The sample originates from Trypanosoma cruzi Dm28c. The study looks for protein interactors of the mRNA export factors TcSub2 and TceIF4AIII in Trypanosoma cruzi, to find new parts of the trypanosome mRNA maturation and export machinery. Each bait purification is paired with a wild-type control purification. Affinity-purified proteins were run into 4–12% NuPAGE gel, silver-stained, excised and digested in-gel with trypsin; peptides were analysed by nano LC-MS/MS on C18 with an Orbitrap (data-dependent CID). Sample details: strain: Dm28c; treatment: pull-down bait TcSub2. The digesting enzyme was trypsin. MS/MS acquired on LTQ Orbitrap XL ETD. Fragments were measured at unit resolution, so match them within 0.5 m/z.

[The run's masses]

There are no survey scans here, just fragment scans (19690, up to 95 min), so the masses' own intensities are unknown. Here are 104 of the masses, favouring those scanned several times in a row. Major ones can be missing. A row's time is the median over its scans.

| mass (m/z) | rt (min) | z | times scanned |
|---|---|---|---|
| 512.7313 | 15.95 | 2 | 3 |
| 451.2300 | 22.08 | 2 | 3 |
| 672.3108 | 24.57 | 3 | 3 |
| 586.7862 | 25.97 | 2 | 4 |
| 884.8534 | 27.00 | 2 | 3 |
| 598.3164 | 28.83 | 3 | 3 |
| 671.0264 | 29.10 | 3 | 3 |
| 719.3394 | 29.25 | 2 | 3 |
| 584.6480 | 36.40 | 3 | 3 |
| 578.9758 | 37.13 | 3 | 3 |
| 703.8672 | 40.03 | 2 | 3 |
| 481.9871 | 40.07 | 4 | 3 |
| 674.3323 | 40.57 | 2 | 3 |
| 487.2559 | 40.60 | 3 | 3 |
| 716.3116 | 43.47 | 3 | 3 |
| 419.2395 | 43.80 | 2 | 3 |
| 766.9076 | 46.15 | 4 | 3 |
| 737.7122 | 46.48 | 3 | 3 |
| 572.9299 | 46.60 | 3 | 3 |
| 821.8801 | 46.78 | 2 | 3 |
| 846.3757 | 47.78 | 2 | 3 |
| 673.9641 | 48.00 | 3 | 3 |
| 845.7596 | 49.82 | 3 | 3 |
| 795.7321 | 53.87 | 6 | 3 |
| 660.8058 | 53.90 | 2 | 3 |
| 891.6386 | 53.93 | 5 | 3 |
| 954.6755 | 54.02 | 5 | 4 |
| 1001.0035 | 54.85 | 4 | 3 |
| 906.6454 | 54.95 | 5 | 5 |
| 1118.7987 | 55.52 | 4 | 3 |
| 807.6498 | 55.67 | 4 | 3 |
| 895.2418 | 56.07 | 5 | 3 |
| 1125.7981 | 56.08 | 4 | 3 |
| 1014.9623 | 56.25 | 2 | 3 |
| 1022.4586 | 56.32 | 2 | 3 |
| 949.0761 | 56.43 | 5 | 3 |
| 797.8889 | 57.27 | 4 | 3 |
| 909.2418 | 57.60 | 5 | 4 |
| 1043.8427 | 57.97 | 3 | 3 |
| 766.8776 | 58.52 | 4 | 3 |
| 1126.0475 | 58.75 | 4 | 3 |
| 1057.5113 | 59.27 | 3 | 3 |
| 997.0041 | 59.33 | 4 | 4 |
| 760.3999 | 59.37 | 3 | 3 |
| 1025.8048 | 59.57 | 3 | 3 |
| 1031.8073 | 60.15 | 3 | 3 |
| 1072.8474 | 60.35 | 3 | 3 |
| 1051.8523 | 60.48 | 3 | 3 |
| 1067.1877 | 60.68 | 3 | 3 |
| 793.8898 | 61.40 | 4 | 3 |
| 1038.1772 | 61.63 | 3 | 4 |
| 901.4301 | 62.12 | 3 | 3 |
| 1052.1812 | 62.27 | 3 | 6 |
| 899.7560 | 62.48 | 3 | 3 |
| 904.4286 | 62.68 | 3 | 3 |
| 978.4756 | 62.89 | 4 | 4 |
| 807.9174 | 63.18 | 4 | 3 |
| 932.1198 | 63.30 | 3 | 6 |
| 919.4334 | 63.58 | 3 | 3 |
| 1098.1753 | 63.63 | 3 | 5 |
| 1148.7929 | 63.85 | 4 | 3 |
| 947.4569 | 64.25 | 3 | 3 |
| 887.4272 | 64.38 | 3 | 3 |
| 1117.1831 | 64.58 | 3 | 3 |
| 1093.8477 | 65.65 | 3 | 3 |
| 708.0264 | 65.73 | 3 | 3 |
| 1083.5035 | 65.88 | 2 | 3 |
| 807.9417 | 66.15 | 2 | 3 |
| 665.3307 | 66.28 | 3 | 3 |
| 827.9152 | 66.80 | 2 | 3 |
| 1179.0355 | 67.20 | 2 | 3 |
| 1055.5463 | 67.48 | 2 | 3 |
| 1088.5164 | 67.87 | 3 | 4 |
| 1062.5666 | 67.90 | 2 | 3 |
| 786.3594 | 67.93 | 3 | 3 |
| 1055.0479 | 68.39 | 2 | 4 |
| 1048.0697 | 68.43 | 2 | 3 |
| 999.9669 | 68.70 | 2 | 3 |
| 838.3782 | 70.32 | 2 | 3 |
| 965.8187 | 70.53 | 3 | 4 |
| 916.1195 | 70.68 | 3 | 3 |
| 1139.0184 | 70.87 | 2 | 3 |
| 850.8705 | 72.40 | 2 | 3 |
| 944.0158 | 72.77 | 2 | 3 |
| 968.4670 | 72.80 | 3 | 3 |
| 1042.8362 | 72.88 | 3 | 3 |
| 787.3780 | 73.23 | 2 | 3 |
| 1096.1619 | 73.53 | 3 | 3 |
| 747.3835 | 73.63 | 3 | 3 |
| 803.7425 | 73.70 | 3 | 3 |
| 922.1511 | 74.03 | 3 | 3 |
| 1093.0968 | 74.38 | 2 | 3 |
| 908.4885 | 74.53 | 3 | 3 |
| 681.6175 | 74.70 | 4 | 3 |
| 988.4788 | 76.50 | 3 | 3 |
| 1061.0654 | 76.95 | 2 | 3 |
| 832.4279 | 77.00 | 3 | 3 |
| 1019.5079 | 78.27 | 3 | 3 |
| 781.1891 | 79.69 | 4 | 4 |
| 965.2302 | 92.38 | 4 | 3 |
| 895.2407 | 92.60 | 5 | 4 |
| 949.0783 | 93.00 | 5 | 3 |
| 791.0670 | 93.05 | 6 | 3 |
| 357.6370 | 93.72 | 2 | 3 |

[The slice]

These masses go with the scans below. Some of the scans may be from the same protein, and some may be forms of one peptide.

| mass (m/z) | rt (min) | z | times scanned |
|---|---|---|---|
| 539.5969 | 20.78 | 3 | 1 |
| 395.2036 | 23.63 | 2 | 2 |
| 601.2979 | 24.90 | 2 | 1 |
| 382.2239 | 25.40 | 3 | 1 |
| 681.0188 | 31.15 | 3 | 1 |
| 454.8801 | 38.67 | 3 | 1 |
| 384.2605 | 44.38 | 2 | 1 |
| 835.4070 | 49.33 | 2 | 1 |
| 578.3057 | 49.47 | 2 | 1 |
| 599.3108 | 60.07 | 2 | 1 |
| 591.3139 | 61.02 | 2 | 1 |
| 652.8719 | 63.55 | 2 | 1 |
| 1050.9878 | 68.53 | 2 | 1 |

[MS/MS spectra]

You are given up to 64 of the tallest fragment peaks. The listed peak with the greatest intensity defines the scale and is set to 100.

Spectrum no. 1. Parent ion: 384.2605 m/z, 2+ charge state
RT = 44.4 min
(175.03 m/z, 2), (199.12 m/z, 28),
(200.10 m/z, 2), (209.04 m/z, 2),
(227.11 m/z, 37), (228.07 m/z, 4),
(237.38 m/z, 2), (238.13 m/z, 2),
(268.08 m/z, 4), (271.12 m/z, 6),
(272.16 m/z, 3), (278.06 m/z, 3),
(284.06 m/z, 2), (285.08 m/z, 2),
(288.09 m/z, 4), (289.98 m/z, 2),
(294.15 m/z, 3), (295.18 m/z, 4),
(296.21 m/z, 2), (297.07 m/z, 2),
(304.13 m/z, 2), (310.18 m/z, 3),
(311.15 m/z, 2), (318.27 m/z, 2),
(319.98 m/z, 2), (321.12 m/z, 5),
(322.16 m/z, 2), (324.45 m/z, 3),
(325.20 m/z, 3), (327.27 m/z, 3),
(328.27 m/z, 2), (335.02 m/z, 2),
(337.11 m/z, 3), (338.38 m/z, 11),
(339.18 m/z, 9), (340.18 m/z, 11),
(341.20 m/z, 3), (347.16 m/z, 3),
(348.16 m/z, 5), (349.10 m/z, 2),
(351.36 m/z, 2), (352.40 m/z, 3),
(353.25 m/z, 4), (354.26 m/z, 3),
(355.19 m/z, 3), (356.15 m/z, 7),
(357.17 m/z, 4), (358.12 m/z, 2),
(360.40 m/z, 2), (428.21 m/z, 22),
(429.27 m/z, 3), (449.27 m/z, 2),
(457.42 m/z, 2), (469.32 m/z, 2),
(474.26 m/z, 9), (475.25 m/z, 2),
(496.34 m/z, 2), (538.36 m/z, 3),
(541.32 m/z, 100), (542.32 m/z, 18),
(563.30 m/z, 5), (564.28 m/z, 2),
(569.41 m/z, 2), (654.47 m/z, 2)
Candidate: IIIGVPR
Confidence: 0.95
Other possibilities: none
Fragment annotation: 541.32 [y5] | 227.11 [b2] | 199.12 [a2] | 428.21 [y4] | 542.32 [y5 iso1] | 340.18 [b3] | 272.16 [y2] | 429.27 [y4 iso1] | 654.47 [y6] | 175.03 [y1] | 496.34 [b5]

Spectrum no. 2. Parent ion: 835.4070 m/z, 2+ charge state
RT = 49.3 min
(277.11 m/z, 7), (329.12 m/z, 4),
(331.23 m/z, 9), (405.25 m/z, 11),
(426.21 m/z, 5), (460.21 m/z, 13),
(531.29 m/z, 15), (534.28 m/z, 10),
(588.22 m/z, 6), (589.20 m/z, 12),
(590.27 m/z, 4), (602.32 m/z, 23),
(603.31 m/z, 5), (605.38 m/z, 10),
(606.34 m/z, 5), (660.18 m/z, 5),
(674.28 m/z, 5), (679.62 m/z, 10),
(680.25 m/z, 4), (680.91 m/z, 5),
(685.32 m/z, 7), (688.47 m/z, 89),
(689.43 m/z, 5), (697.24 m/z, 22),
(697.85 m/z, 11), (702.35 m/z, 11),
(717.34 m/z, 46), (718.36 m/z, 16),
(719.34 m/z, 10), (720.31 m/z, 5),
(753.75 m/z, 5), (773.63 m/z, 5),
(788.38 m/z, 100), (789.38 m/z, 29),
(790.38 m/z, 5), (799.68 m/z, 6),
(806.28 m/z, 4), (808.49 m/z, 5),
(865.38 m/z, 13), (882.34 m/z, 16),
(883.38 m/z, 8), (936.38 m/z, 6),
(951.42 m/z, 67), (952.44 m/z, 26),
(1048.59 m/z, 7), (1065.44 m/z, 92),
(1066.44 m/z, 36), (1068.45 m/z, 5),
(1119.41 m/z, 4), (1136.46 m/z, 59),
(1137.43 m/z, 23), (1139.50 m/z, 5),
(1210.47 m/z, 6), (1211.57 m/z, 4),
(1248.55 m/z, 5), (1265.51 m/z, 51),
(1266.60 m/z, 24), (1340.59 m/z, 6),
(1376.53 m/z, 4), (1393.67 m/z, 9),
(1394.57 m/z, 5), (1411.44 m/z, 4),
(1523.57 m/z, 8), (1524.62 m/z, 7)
Candidate: YLQEANYADAAEALK
Confidence: 0.99
Other possibilities: none
Fragment annotation: 788.38 [y8] | 1065.44 [y10] | 688.47 [y13-18^2] | 951.42 [y9] | 1136.46 [y11] | 1265.51 [y12] | 717.34 [y7] | 1066.44 [y10 iso1] | 789.38 [y8 iso1] | 952.44 [y9 iso1] | 1266.60 [y12 iso1] | 1137.43 [y11 iso1] | 602.32 [y6] | 697.24 [y13^2] | 718.36 [y7 iso1] | 882.34 [b7] | 531.29 [y5] | 460.21 [y4] | 865.38 [b7-17] | 702.35 [b6-17] | 405.25 [b3] | 534.28 [b4] | 605.38 [b5] | 719.34 [b6] | 331.23 [y3] | 1393.67 [y13] | 883.38 [b7 iso1] | 1523.57 [b14] | 1048.59 [y10-17] | 277.11 [b2] | 1524.62 [b14 iso1] | 1210.47 [b11] | 588.22 [b5-17] | 936.38 [b8-17] | 603.31 [y6 iso1] | 1139.50 [b10] | 1394.57 [y13 iso1] | 1068.45 [b9] | 606.34 [b5 iso1] | 1248.55 [y12-17] | 720.31 [b6 iso1] | 753.75 [y14^2] | 1119.41 [y11-17] | 1376.53 [y13-17] | 1211.57 [b11 iso1]

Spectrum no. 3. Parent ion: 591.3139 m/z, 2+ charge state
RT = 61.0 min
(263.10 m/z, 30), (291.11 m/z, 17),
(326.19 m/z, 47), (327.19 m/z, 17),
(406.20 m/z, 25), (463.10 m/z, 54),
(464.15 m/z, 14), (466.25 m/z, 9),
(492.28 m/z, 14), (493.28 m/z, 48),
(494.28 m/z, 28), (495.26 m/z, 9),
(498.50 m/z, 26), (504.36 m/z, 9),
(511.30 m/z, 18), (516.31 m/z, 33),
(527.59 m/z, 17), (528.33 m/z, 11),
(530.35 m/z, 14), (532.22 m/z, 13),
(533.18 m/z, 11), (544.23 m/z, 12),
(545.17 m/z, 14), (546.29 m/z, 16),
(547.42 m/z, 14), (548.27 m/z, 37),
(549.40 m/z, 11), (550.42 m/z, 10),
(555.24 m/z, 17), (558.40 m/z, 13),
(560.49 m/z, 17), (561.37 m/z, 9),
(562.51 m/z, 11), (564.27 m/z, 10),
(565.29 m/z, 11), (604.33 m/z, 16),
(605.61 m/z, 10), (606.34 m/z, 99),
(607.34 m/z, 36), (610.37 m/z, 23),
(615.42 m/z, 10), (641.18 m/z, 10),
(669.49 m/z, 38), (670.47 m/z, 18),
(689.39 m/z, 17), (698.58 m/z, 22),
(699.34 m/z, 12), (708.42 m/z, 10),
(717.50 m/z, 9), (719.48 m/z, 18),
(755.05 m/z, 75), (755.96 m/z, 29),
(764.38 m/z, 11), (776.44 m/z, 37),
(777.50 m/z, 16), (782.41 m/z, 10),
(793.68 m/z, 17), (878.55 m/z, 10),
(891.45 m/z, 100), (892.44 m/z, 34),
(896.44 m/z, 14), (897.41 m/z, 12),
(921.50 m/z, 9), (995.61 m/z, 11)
Candidate: [+26.0157]-TYDGIIFQAK
Confidence: 0.80
Other possibilities: none
Fragment annotation: 891.45 [y8] | 606.34 [y5] | 463.10 [b4] | 493.28 [y4] | 776.44 [y7] | 607.34 [y5 iso1] | 892.44 [y8 iso1] | 263.10 [a2] | 406.20 [b3] | 719.48 [y6] | 689.39 [b6] | 291.11 [b2] | 777.50 [y7 iso1] | 464.15 [b4 iso1]

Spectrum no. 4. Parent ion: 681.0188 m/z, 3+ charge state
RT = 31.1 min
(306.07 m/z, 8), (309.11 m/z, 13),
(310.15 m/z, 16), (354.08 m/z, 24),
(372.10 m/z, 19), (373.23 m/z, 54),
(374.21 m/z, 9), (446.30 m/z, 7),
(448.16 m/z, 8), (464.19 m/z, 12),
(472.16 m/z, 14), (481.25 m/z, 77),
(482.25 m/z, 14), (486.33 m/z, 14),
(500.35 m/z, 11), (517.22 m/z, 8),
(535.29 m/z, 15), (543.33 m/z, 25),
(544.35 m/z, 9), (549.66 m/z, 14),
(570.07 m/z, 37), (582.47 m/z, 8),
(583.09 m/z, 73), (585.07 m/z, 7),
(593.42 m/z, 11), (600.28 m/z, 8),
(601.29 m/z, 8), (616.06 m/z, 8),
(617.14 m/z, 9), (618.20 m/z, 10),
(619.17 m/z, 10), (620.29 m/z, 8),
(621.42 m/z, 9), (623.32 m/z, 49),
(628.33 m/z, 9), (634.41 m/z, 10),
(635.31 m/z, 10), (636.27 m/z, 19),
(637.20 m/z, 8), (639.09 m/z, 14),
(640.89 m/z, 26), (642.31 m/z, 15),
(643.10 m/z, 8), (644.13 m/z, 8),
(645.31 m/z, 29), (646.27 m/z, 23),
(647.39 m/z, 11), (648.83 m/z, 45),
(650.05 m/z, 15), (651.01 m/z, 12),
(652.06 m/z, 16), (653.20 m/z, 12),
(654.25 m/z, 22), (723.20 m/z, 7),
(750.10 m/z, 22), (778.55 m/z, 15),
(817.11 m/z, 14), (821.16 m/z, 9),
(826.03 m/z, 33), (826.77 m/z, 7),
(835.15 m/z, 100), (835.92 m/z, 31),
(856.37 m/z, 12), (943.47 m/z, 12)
Candidate: SSPARPASSSAVSGQQGLPTR
Confidence: 0.99
Other possibilities: none
Fragment annotation: 835.15 [b18^2] | 481.25 [b5-18] | 373.23 [y3] | 623.32 [y19^3] | 826.03 [b18-18^2] | 543.33 [y5] | 750.10 [b16^2] | 778.55 [b17^2] | 482.25 [b5-18 iso1] | 486.33 [y4] | 856.37 [y8] | 943.47 [y9] | 500.35 [b11^2] | 593.42 [b13^2] | 374.21 [y3 iso1] | 544.35 [y5 iso1] | 723.20 [y15^2]

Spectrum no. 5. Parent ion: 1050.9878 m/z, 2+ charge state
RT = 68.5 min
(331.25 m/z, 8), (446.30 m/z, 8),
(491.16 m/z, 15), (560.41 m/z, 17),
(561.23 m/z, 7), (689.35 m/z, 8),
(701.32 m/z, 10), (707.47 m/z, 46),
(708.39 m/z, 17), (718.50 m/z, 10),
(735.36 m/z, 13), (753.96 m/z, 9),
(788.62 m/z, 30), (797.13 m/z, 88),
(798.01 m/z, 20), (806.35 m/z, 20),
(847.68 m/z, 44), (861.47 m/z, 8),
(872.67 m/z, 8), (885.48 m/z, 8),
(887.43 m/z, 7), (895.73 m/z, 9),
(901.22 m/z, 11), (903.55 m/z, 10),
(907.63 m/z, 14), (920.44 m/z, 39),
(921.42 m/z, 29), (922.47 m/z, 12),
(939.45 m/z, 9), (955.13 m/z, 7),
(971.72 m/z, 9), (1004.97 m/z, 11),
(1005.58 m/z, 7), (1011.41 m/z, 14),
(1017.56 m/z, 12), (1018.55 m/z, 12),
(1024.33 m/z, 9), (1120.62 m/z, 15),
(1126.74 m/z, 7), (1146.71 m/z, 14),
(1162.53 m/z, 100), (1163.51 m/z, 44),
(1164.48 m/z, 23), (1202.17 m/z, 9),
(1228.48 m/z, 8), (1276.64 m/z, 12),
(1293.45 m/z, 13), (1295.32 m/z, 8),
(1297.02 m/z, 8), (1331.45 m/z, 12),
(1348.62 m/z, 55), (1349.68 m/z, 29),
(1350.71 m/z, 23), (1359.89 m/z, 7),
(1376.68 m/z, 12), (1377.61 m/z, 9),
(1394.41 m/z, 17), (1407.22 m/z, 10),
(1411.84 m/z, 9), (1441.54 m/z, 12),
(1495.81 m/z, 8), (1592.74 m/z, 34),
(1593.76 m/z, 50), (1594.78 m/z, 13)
Candidate: EYDTPFWNQNVFNDALK
Confidence: 0.99
Other possibilities: none
Fragment annotation: 1162.53 [y10] | 797.13 [y13^2] | 1348.62 [y11] | 707.47 [y6] | 1163.51 [y10 iso1] | 847.68 [y14^2] | 920.44 [y8] | 1592.74 [y13] | 1349.68 [y11 iso1] | 806.35 [y7] | 708.39 [y6 iso1] | 1394.41 [b11] | 560.41 [y5] | 491.16 [b4-18] | 735.36 [b6-18] | 939.45 [b7] | 689.35 [y6-18] | 1495.81 [y12] | 446.30 [y4] | 331.25 [y3] | 1295.32 [b10] | 561.23 [y5 iso1]

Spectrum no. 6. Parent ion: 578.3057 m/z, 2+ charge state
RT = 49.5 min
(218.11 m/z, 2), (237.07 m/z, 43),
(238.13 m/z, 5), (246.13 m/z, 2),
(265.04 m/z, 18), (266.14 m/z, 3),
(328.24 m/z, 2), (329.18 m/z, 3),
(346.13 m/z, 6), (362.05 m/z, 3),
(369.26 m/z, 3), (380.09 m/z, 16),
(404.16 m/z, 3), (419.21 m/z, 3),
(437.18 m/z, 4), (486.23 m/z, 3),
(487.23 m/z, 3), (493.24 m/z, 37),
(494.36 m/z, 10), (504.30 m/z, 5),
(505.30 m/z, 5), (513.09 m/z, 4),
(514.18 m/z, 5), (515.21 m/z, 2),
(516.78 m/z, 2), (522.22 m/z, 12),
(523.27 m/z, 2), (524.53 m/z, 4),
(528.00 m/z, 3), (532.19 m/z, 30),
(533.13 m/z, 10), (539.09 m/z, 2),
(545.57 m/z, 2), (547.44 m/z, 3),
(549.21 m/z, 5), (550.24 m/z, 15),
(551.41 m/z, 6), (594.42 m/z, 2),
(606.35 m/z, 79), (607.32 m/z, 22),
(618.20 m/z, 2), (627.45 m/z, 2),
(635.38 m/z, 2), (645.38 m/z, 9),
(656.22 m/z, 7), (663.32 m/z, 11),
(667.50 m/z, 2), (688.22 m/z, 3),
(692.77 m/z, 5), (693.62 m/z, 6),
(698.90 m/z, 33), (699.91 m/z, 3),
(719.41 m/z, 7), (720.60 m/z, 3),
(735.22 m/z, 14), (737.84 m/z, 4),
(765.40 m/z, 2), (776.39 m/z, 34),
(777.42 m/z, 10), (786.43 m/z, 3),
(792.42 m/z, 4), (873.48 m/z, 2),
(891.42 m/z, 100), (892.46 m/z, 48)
Candidate: TYDGIIFQAK
Confidence: 0.99
Other possibilities: none
Fragment annotation: 891.42 [y8] | 606.35 [y5] | 892.46 [y8 iso1] | 237.07 [a2] | 493.24 [y4] | 776.39 [y7] | 532.19 [b5-18] | 607.32 [y5 iso1] | 265.04 [b2] | 380.09 [b3] | 550.24 [b5] | 522.22 [a5] | 663.32 [b6] | 777.42 [y7 iso1] | 533.13 [b5-18 iso1] | 494.36 [y4 iso1] | 645.38 [b6-18] | 719.41 [y6] | 551.41 [b5 iso1] | 346.13 [y3] | 792.42 [b7-18] | 362.05 [b3-18] | 329.18 [y3-17] | 419.21 [b4-18] | 720.60 [y6 iso1] | 873.48 [y8-18] | 328.24 [y3-18] | 218.11 [y2]

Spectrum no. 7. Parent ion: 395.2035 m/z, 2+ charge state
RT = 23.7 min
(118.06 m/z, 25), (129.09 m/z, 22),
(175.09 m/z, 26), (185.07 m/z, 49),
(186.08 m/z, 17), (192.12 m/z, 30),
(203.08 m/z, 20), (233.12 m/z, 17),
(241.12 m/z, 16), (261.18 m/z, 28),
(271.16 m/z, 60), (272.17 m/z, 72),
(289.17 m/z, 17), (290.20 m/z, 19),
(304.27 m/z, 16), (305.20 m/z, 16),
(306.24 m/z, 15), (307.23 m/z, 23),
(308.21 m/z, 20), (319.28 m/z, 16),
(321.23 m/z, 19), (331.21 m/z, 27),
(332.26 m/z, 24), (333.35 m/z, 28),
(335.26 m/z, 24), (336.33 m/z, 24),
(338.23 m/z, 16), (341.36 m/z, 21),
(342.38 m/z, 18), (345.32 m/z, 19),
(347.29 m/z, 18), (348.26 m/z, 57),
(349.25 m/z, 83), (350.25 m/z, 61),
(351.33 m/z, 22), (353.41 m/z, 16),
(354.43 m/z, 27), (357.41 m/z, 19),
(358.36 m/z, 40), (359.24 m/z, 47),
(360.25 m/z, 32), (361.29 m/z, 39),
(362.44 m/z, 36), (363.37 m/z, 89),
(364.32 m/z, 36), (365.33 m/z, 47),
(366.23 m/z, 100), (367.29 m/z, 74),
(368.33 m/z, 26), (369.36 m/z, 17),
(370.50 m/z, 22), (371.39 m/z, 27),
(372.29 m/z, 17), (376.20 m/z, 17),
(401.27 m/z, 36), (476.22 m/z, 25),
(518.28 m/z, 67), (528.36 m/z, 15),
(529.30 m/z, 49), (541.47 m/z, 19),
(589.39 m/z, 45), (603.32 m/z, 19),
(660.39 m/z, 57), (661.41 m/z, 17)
Candidate: QAASAWR
Confidence: 0.50
Other possibilities: METGVPR (prob. 0.10)
The evidence is split between these peptides.
Fragment annotation, taking the likeliest candidate: 271.16 [b3] | 358.36 [b4] | 361.29 [y2] | 175.09 [y1]

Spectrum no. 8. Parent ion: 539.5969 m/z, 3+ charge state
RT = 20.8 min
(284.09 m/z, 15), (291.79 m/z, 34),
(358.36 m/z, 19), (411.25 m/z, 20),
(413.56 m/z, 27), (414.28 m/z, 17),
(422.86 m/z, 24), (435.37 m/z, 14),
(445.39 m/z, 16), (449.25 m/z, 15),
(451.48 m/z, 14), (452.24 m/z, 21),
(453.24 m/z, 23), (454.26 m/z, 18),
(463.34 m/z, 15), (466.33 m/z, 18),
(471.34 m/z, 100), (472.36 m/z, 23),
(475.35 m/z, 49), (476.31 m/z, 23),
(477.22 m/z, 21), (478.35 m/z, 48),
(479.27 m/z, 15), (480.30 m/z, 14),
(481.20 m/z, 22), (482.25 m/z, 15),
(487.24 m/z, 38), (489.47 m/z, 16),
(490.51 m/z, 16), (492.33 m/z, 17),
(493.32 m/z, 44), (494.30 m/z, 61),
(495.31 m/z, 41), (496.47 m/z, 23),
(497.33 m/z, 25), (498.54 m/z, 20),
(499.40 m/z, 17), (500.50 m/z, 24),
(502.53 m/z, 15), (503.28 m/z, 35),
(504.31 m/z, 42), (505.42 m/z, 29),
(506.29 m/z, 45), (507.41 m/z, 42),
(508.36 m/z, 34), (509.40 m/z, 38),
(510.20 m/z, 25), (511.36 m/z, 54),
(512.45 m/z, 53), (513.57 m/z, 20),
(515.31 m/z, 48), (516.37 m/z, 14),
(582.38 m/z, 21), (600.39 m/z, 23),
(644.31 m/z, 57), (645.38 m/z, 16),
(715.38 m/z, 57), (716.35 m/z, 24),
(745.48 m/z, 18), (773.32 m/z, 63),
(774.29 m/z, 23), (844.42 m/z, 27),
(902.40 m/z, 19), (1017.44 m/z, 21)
Candidate: no reliable match

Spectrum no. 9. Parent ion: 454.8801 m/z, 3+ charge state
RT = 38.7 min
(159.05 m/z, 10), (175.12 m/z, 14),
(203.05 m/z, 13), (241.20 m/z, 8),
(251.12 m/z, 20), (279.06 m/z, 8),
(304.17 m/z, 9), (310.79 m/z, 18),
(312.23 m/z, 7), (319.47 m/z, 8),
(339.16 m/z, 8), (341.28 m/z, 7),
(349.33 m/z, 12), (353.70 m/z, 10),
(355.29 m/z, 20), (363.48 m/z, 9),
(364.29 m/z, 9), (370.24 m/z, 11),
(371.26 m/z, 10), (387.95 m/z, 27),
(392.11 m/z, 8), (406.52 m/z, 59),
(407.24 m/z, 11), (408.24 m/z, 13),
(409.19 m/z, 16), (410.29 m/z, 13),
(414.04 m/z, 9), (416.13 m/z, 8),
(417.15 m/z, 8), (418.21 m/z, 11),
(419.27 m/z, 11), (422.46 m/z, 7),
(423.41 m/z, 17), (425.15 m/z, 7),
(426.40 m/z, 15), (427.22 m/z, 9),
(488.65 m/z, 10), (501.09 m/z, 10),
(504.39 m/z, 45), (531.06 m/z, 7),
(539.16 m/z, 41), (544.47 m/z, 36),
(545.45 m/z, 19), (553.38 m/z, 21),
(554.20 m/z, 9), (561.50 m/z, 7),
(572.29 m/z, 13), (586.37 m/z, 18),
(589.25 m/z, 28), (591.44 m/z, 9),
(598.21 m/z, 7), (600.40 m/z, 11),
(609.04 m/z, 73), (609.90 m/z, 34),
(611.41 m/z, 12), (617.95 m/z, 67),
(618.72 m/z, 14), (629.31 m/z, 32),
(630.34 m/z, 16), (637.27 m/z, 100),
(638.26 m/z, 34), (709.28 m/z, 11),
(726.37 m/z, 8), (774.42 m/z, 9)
Candidate: KEEAMHWFER
Confidence: 0.99
Other possibilities: none
Fragment annotation: 637.27 [y4] | 617.95 [y9^2] | 638.26 [y4 iso1] | 589.25 [b5] | 387.95 [y5^2] | 553.38 [y8^2] | 175.12 [y1] | 370.24 [b3-17] | 488.65 [y7^2] | 159.05 [immonium W] | 774.42 [y5] | 304.17 [y2] | 241.20 [b2-17] | 726.37 [b6]

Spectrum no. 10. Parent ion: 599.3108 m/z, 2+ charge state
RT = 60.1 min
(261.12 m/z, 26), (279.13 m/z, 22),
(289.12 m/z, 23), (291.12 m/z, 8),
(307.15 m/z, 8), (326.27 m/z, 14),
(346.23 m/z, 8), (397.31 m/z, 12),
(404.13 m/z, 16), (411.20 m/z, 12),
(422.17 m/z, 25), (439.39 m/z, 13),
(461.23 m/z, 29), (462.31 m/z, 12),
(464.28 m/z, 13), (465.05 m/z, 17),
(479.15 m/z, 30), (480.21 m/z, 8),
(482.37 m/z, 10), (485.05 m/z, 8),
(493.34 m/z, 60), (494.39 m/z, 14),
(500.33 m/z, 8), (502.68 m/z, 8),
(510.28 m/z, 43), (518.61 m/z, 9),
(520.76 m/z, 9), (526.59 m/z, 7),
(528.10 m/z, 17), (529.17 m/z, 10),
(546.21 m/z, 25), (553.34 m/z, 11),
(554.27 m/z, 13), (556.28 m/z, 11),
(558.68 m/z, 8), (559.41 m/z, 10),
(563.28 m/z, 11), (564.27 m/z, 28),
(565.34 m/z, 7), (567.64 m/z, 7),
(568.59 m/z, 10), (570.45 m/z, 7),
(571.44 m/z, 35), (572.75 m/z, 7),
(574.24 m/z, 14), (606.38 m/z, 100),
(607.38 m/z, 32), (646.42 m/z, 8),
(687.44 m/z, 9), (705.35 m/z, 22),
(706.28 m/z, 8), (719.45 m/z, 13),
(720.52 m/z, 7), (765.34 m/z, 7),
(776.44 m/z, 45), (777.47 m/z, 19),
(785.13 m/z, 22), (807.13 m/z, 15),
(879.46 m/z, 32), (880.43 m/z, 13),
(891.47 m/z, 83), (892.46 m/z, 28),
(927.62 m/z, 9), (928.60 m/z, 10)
Against scan 6, this peptide measures about 42.01 Da heavier. The peaks in common include that scan's y3, y4, y5, y6, y7 and y8. Moved by the same mass: that scan's b2 to 307.15, b3 to 422.17, b6 to 705.35.
Candidate: [+42.0106]-TYDGIIFQAK
Confidence: 0.70
Other possibilities: none
Fragment annotation: 606.38 [y5] | 891.47 [y8] | 493.34 [y4] | 776.44 [y7] | 607.38 [y5 iso1] | 479.15 [b4] | 461.23 [b4-18] | 892.46 [y8 iso1] | 422.17 [b3] | 289.12 [b2-18] | 705.35 [b6] | 279.13 [a2] | 777.47 [y7 iso1] | 404.13 [b3-18] | 494.39 [y4 iso1] | 574.24 [b5-18] | 719.45 [y6] | 462.31 [b4-18 iso1] | 346.23 [y3] | 480.21 [b4 iso1] | 307.15 [b2] | 706.28 [b6 iso1] | 720.52 [y6 iso1]

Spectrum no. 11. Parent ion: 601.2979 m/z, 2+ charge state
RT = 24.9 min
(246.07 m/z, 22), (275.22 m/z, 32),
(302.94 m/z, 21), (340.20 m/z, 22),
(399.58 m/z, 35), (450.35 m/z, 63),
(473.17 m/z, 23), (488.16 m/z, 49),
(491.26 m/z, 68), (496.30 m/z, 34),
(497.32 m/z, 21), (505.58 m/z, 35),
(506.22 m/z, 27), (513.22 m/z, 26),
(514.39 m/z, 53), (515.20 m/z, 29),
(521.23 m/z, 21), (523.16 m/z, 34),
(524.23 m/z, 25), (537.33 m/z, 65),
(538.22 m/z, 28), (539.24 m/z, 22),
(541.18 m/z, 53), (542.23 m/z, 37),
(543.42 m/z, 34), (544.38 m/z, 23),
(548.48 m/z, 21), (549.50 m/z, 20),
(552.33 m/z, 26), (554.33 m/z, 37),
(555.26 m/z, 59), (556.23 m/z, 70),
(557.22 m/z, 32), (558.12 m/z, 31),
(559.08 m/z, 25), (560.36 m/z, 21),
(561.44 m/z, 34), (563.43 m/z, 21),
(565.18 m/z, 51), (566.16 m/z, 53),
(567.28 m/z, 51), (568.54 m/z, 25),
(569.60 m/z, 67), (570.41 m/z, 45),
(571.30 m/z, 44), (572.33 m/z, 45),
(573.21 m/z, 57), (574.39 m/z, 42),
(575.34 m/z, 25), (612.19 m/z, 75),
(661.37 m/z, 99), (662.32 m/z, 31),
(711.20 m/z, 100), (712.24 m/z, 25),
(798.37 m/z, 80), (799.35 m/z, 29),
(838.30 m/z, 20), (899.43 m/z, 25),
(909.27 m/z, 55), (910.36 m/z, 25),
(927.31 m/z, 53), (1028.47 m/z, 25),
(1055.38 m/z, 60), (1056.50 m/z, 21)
Candidate: [+42.0106]-METHAVSEKK
Confidence: 0.99
Other possibilities: none
Fragment annotation: 711.20 [b6] | 661.37 [y6] | 798.37 [y7] | 612.19 [b5] | 491.26 [y4] | 450.35 [y8^2] | 1055.38 [b9] | 927.31 [b8] | 541.18 [b4] | 399.58 [y7^2 or b7^2] | 523.16 [b4-18] | 275.22 [y2] | 662.32 [y6 iso1] | 799.35 [y7 iso1] | 513.22 [a4] | 1028.47 [y9] | 899.43 [y8] | 712.24 [b6 iso1] | 473.17 [y4-18] | 302.94 [b2] | 1056.50 [b9 iso1]

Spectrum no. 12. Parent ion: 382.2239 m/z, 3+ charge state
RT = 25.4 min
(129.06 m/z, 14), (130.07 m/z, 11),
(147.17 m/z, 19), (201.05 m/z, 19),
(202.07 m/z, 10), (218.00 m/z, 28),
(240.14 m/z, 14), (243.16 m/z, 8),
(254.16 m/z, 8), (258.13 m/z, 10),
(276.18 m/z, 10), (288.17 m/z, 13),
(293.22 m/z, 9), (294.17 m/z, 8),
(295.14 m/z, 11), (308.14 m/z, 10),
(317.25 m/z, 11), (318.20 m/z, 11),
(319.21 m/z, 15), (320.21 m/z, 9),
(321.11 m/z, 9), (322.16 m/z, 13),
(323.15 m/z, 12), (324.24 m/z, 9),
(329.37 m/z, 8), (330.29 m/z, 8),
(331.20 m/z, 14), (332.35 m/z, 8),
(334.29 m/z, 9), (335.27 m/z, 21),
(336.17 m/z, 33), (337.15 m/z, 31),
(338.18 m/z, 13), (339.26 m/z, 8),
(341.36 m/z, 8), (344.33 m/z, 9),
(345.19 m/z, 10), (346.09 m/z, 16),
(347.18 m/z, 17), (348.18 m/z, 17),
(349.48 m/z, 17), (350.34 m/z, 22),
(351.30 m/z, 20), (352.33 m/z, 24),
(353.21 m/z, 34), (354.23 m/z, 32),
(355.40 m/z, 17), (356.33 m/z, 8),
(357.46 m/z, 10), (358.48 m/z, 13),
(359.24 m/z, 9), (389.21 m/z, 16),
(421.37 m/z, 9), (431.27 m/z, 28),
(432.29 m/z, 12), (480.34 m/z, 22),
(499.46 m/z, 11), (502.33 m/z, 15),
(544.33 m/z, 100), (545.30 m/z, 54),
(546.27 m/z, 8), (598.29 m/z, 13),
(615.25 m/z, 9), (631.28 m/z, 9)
Candidate: GKKAEELLEK
Confidence: 0.95
Other possibilities: none
Fragment annotation: 544.33 [y9^2] | 480.34 [y8^2] | 147.17 [y1] | 389.21 [y3] | 502.33 [y4] | 322.16 [b6^2] | 276.18 [y2] | 631.28 [y5]

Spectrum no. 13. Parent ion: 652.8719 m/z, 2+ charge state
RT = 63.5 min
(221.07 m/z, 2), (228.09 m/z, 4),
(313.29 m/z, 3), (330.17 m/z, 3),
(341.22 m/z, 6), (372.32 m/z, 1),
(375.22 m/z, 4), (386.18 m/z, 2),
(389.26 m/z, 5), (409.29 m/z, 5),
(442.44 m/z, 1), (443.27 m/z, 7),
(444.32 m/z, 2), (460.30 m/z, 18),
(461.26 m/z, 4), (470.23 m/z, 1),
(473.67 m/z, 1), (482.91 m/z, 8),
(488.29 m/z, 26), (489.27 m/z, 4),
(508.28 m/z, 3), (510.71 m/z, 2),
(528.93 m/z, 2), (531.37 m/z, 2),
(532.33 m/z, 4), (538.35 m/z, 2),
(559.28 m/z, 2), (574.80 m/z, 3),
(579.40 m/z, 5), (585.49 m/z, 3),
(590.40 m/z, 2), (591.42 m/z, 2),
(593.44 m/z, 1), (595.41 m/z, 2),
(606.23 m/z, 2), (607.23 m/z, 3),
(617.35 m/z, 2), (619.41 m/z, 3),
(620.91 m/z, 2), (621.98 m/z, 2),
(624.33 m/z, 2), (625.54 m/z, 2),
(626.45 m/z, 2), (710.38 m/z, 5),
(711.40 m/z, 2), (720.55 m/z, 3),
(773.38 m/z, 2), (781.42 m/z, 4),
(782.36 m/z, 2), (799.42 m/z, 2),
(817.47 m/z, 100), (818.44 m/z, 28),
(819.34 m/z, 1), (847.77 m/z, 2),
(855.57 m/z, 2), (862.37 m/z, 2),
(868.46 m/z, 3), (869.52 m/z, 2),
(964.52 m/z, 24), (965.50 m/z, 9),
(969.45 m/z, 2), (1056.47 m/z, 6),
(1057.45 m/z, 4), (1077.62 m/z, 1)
Candidate: GVALFPTSPFIR
Confidence: 0.99
Other possibilities: none
Fragment annotation: 817.47 [y7] | 818.44 [y7 iso1] | 488.29 [b5] | 964.52 [y8] | 460.30 [a5] | 965.50 [y8 iso1] | 482.91 [y8^2] | 341.22 [b4] | 409.29 [y7^2] | 489.27 [b5 iso1] | 532.33 [y4] | 228.09 [b3] | 720.55 [y6] | 619.41 [y5] | 313.29 [a4] | 574.80 [y10^2] | 585.49 [b6] | 799.42 [y7-18] | 773.38 [b8]

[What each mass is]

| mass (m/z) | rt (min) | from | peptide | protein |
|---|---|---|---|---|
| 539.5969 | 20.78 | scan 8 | unlabelled | - |
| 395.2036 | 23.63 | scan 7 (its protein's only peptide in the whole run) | QAASAWR (uncertain) | Cytochrome c oxidase assembly factor (V5BQS4), if the peptide is right (rests on one peptide) |
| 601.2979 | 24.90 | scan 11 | [+42.0106]-METHAVSEKK | Large ribosomal subunit protein uL5 (A0A2V2V804) |
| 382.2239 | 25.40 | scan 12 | GKKAEELLEK | Large ribosomal subunit protein uL5 (A0A2V2V804) |
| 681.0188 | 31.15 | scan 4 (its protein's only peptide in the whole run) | SSPARPASSSAVSGQQGLPTR | Uncharacterized protein (A0A2V2WUJ0) (rests on one peptide) |
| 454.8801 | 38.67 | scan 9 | KEEAMHWFER | Large ribosomal subunit protein uL5 (A0A2V2V804) |
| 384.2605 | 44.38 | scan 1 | IIIGVPR | Fatty acyl CoA synthetase 2 (V5BLJ2) |
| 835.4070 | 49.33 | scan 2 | YLQEANYADAAEALK | Uncharacterized protein (A0A2V2XNI4) |
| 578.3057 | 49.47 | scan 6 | TYDGIIFQAK | Large ribosomal subunit protein uL5 (A0A2V2V804) |
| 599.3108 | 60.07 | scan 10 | [+42.0106]-TYDGIIFQAK (uncertain) | Large ribosomal subunit protein uL5 (A0A2V2V804), if the peptide is right |
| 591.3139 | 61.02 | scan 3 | [+26.0157]-TYDGIIFQAK (uncertain) | Large ribosomal subunit protein uL5 (A0A2V2V804), if the peptide is right |
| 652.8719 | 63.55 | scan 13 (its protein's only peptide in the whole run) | GVALFPTSPFIR | Uncharacterized protein (V5BFS5) (rests on one peptide) |
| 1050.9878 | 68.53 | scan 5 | EYDTPFWNQNVFNDALK | Fatty acyl CoA synthetase 2 (V5BLJ2) |

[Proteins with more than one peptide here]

- Scans 1 and 5: 2 peptides of Fatty acyl CoA synthetase 2 (TCDM_06206, V5BLJ2). These scans cover residues 359-365 and 403-419 of its 698 residues.
- Scans 6, 9, 11 and 12: 4 peptides of Large ribosomal subunit protein uL5 (C3747_124g69, A0A2V2V804). These scans cover residues 1-10, 79-88 and 162-181 of its 192 residues. Scans 3 and 10 may belong here too.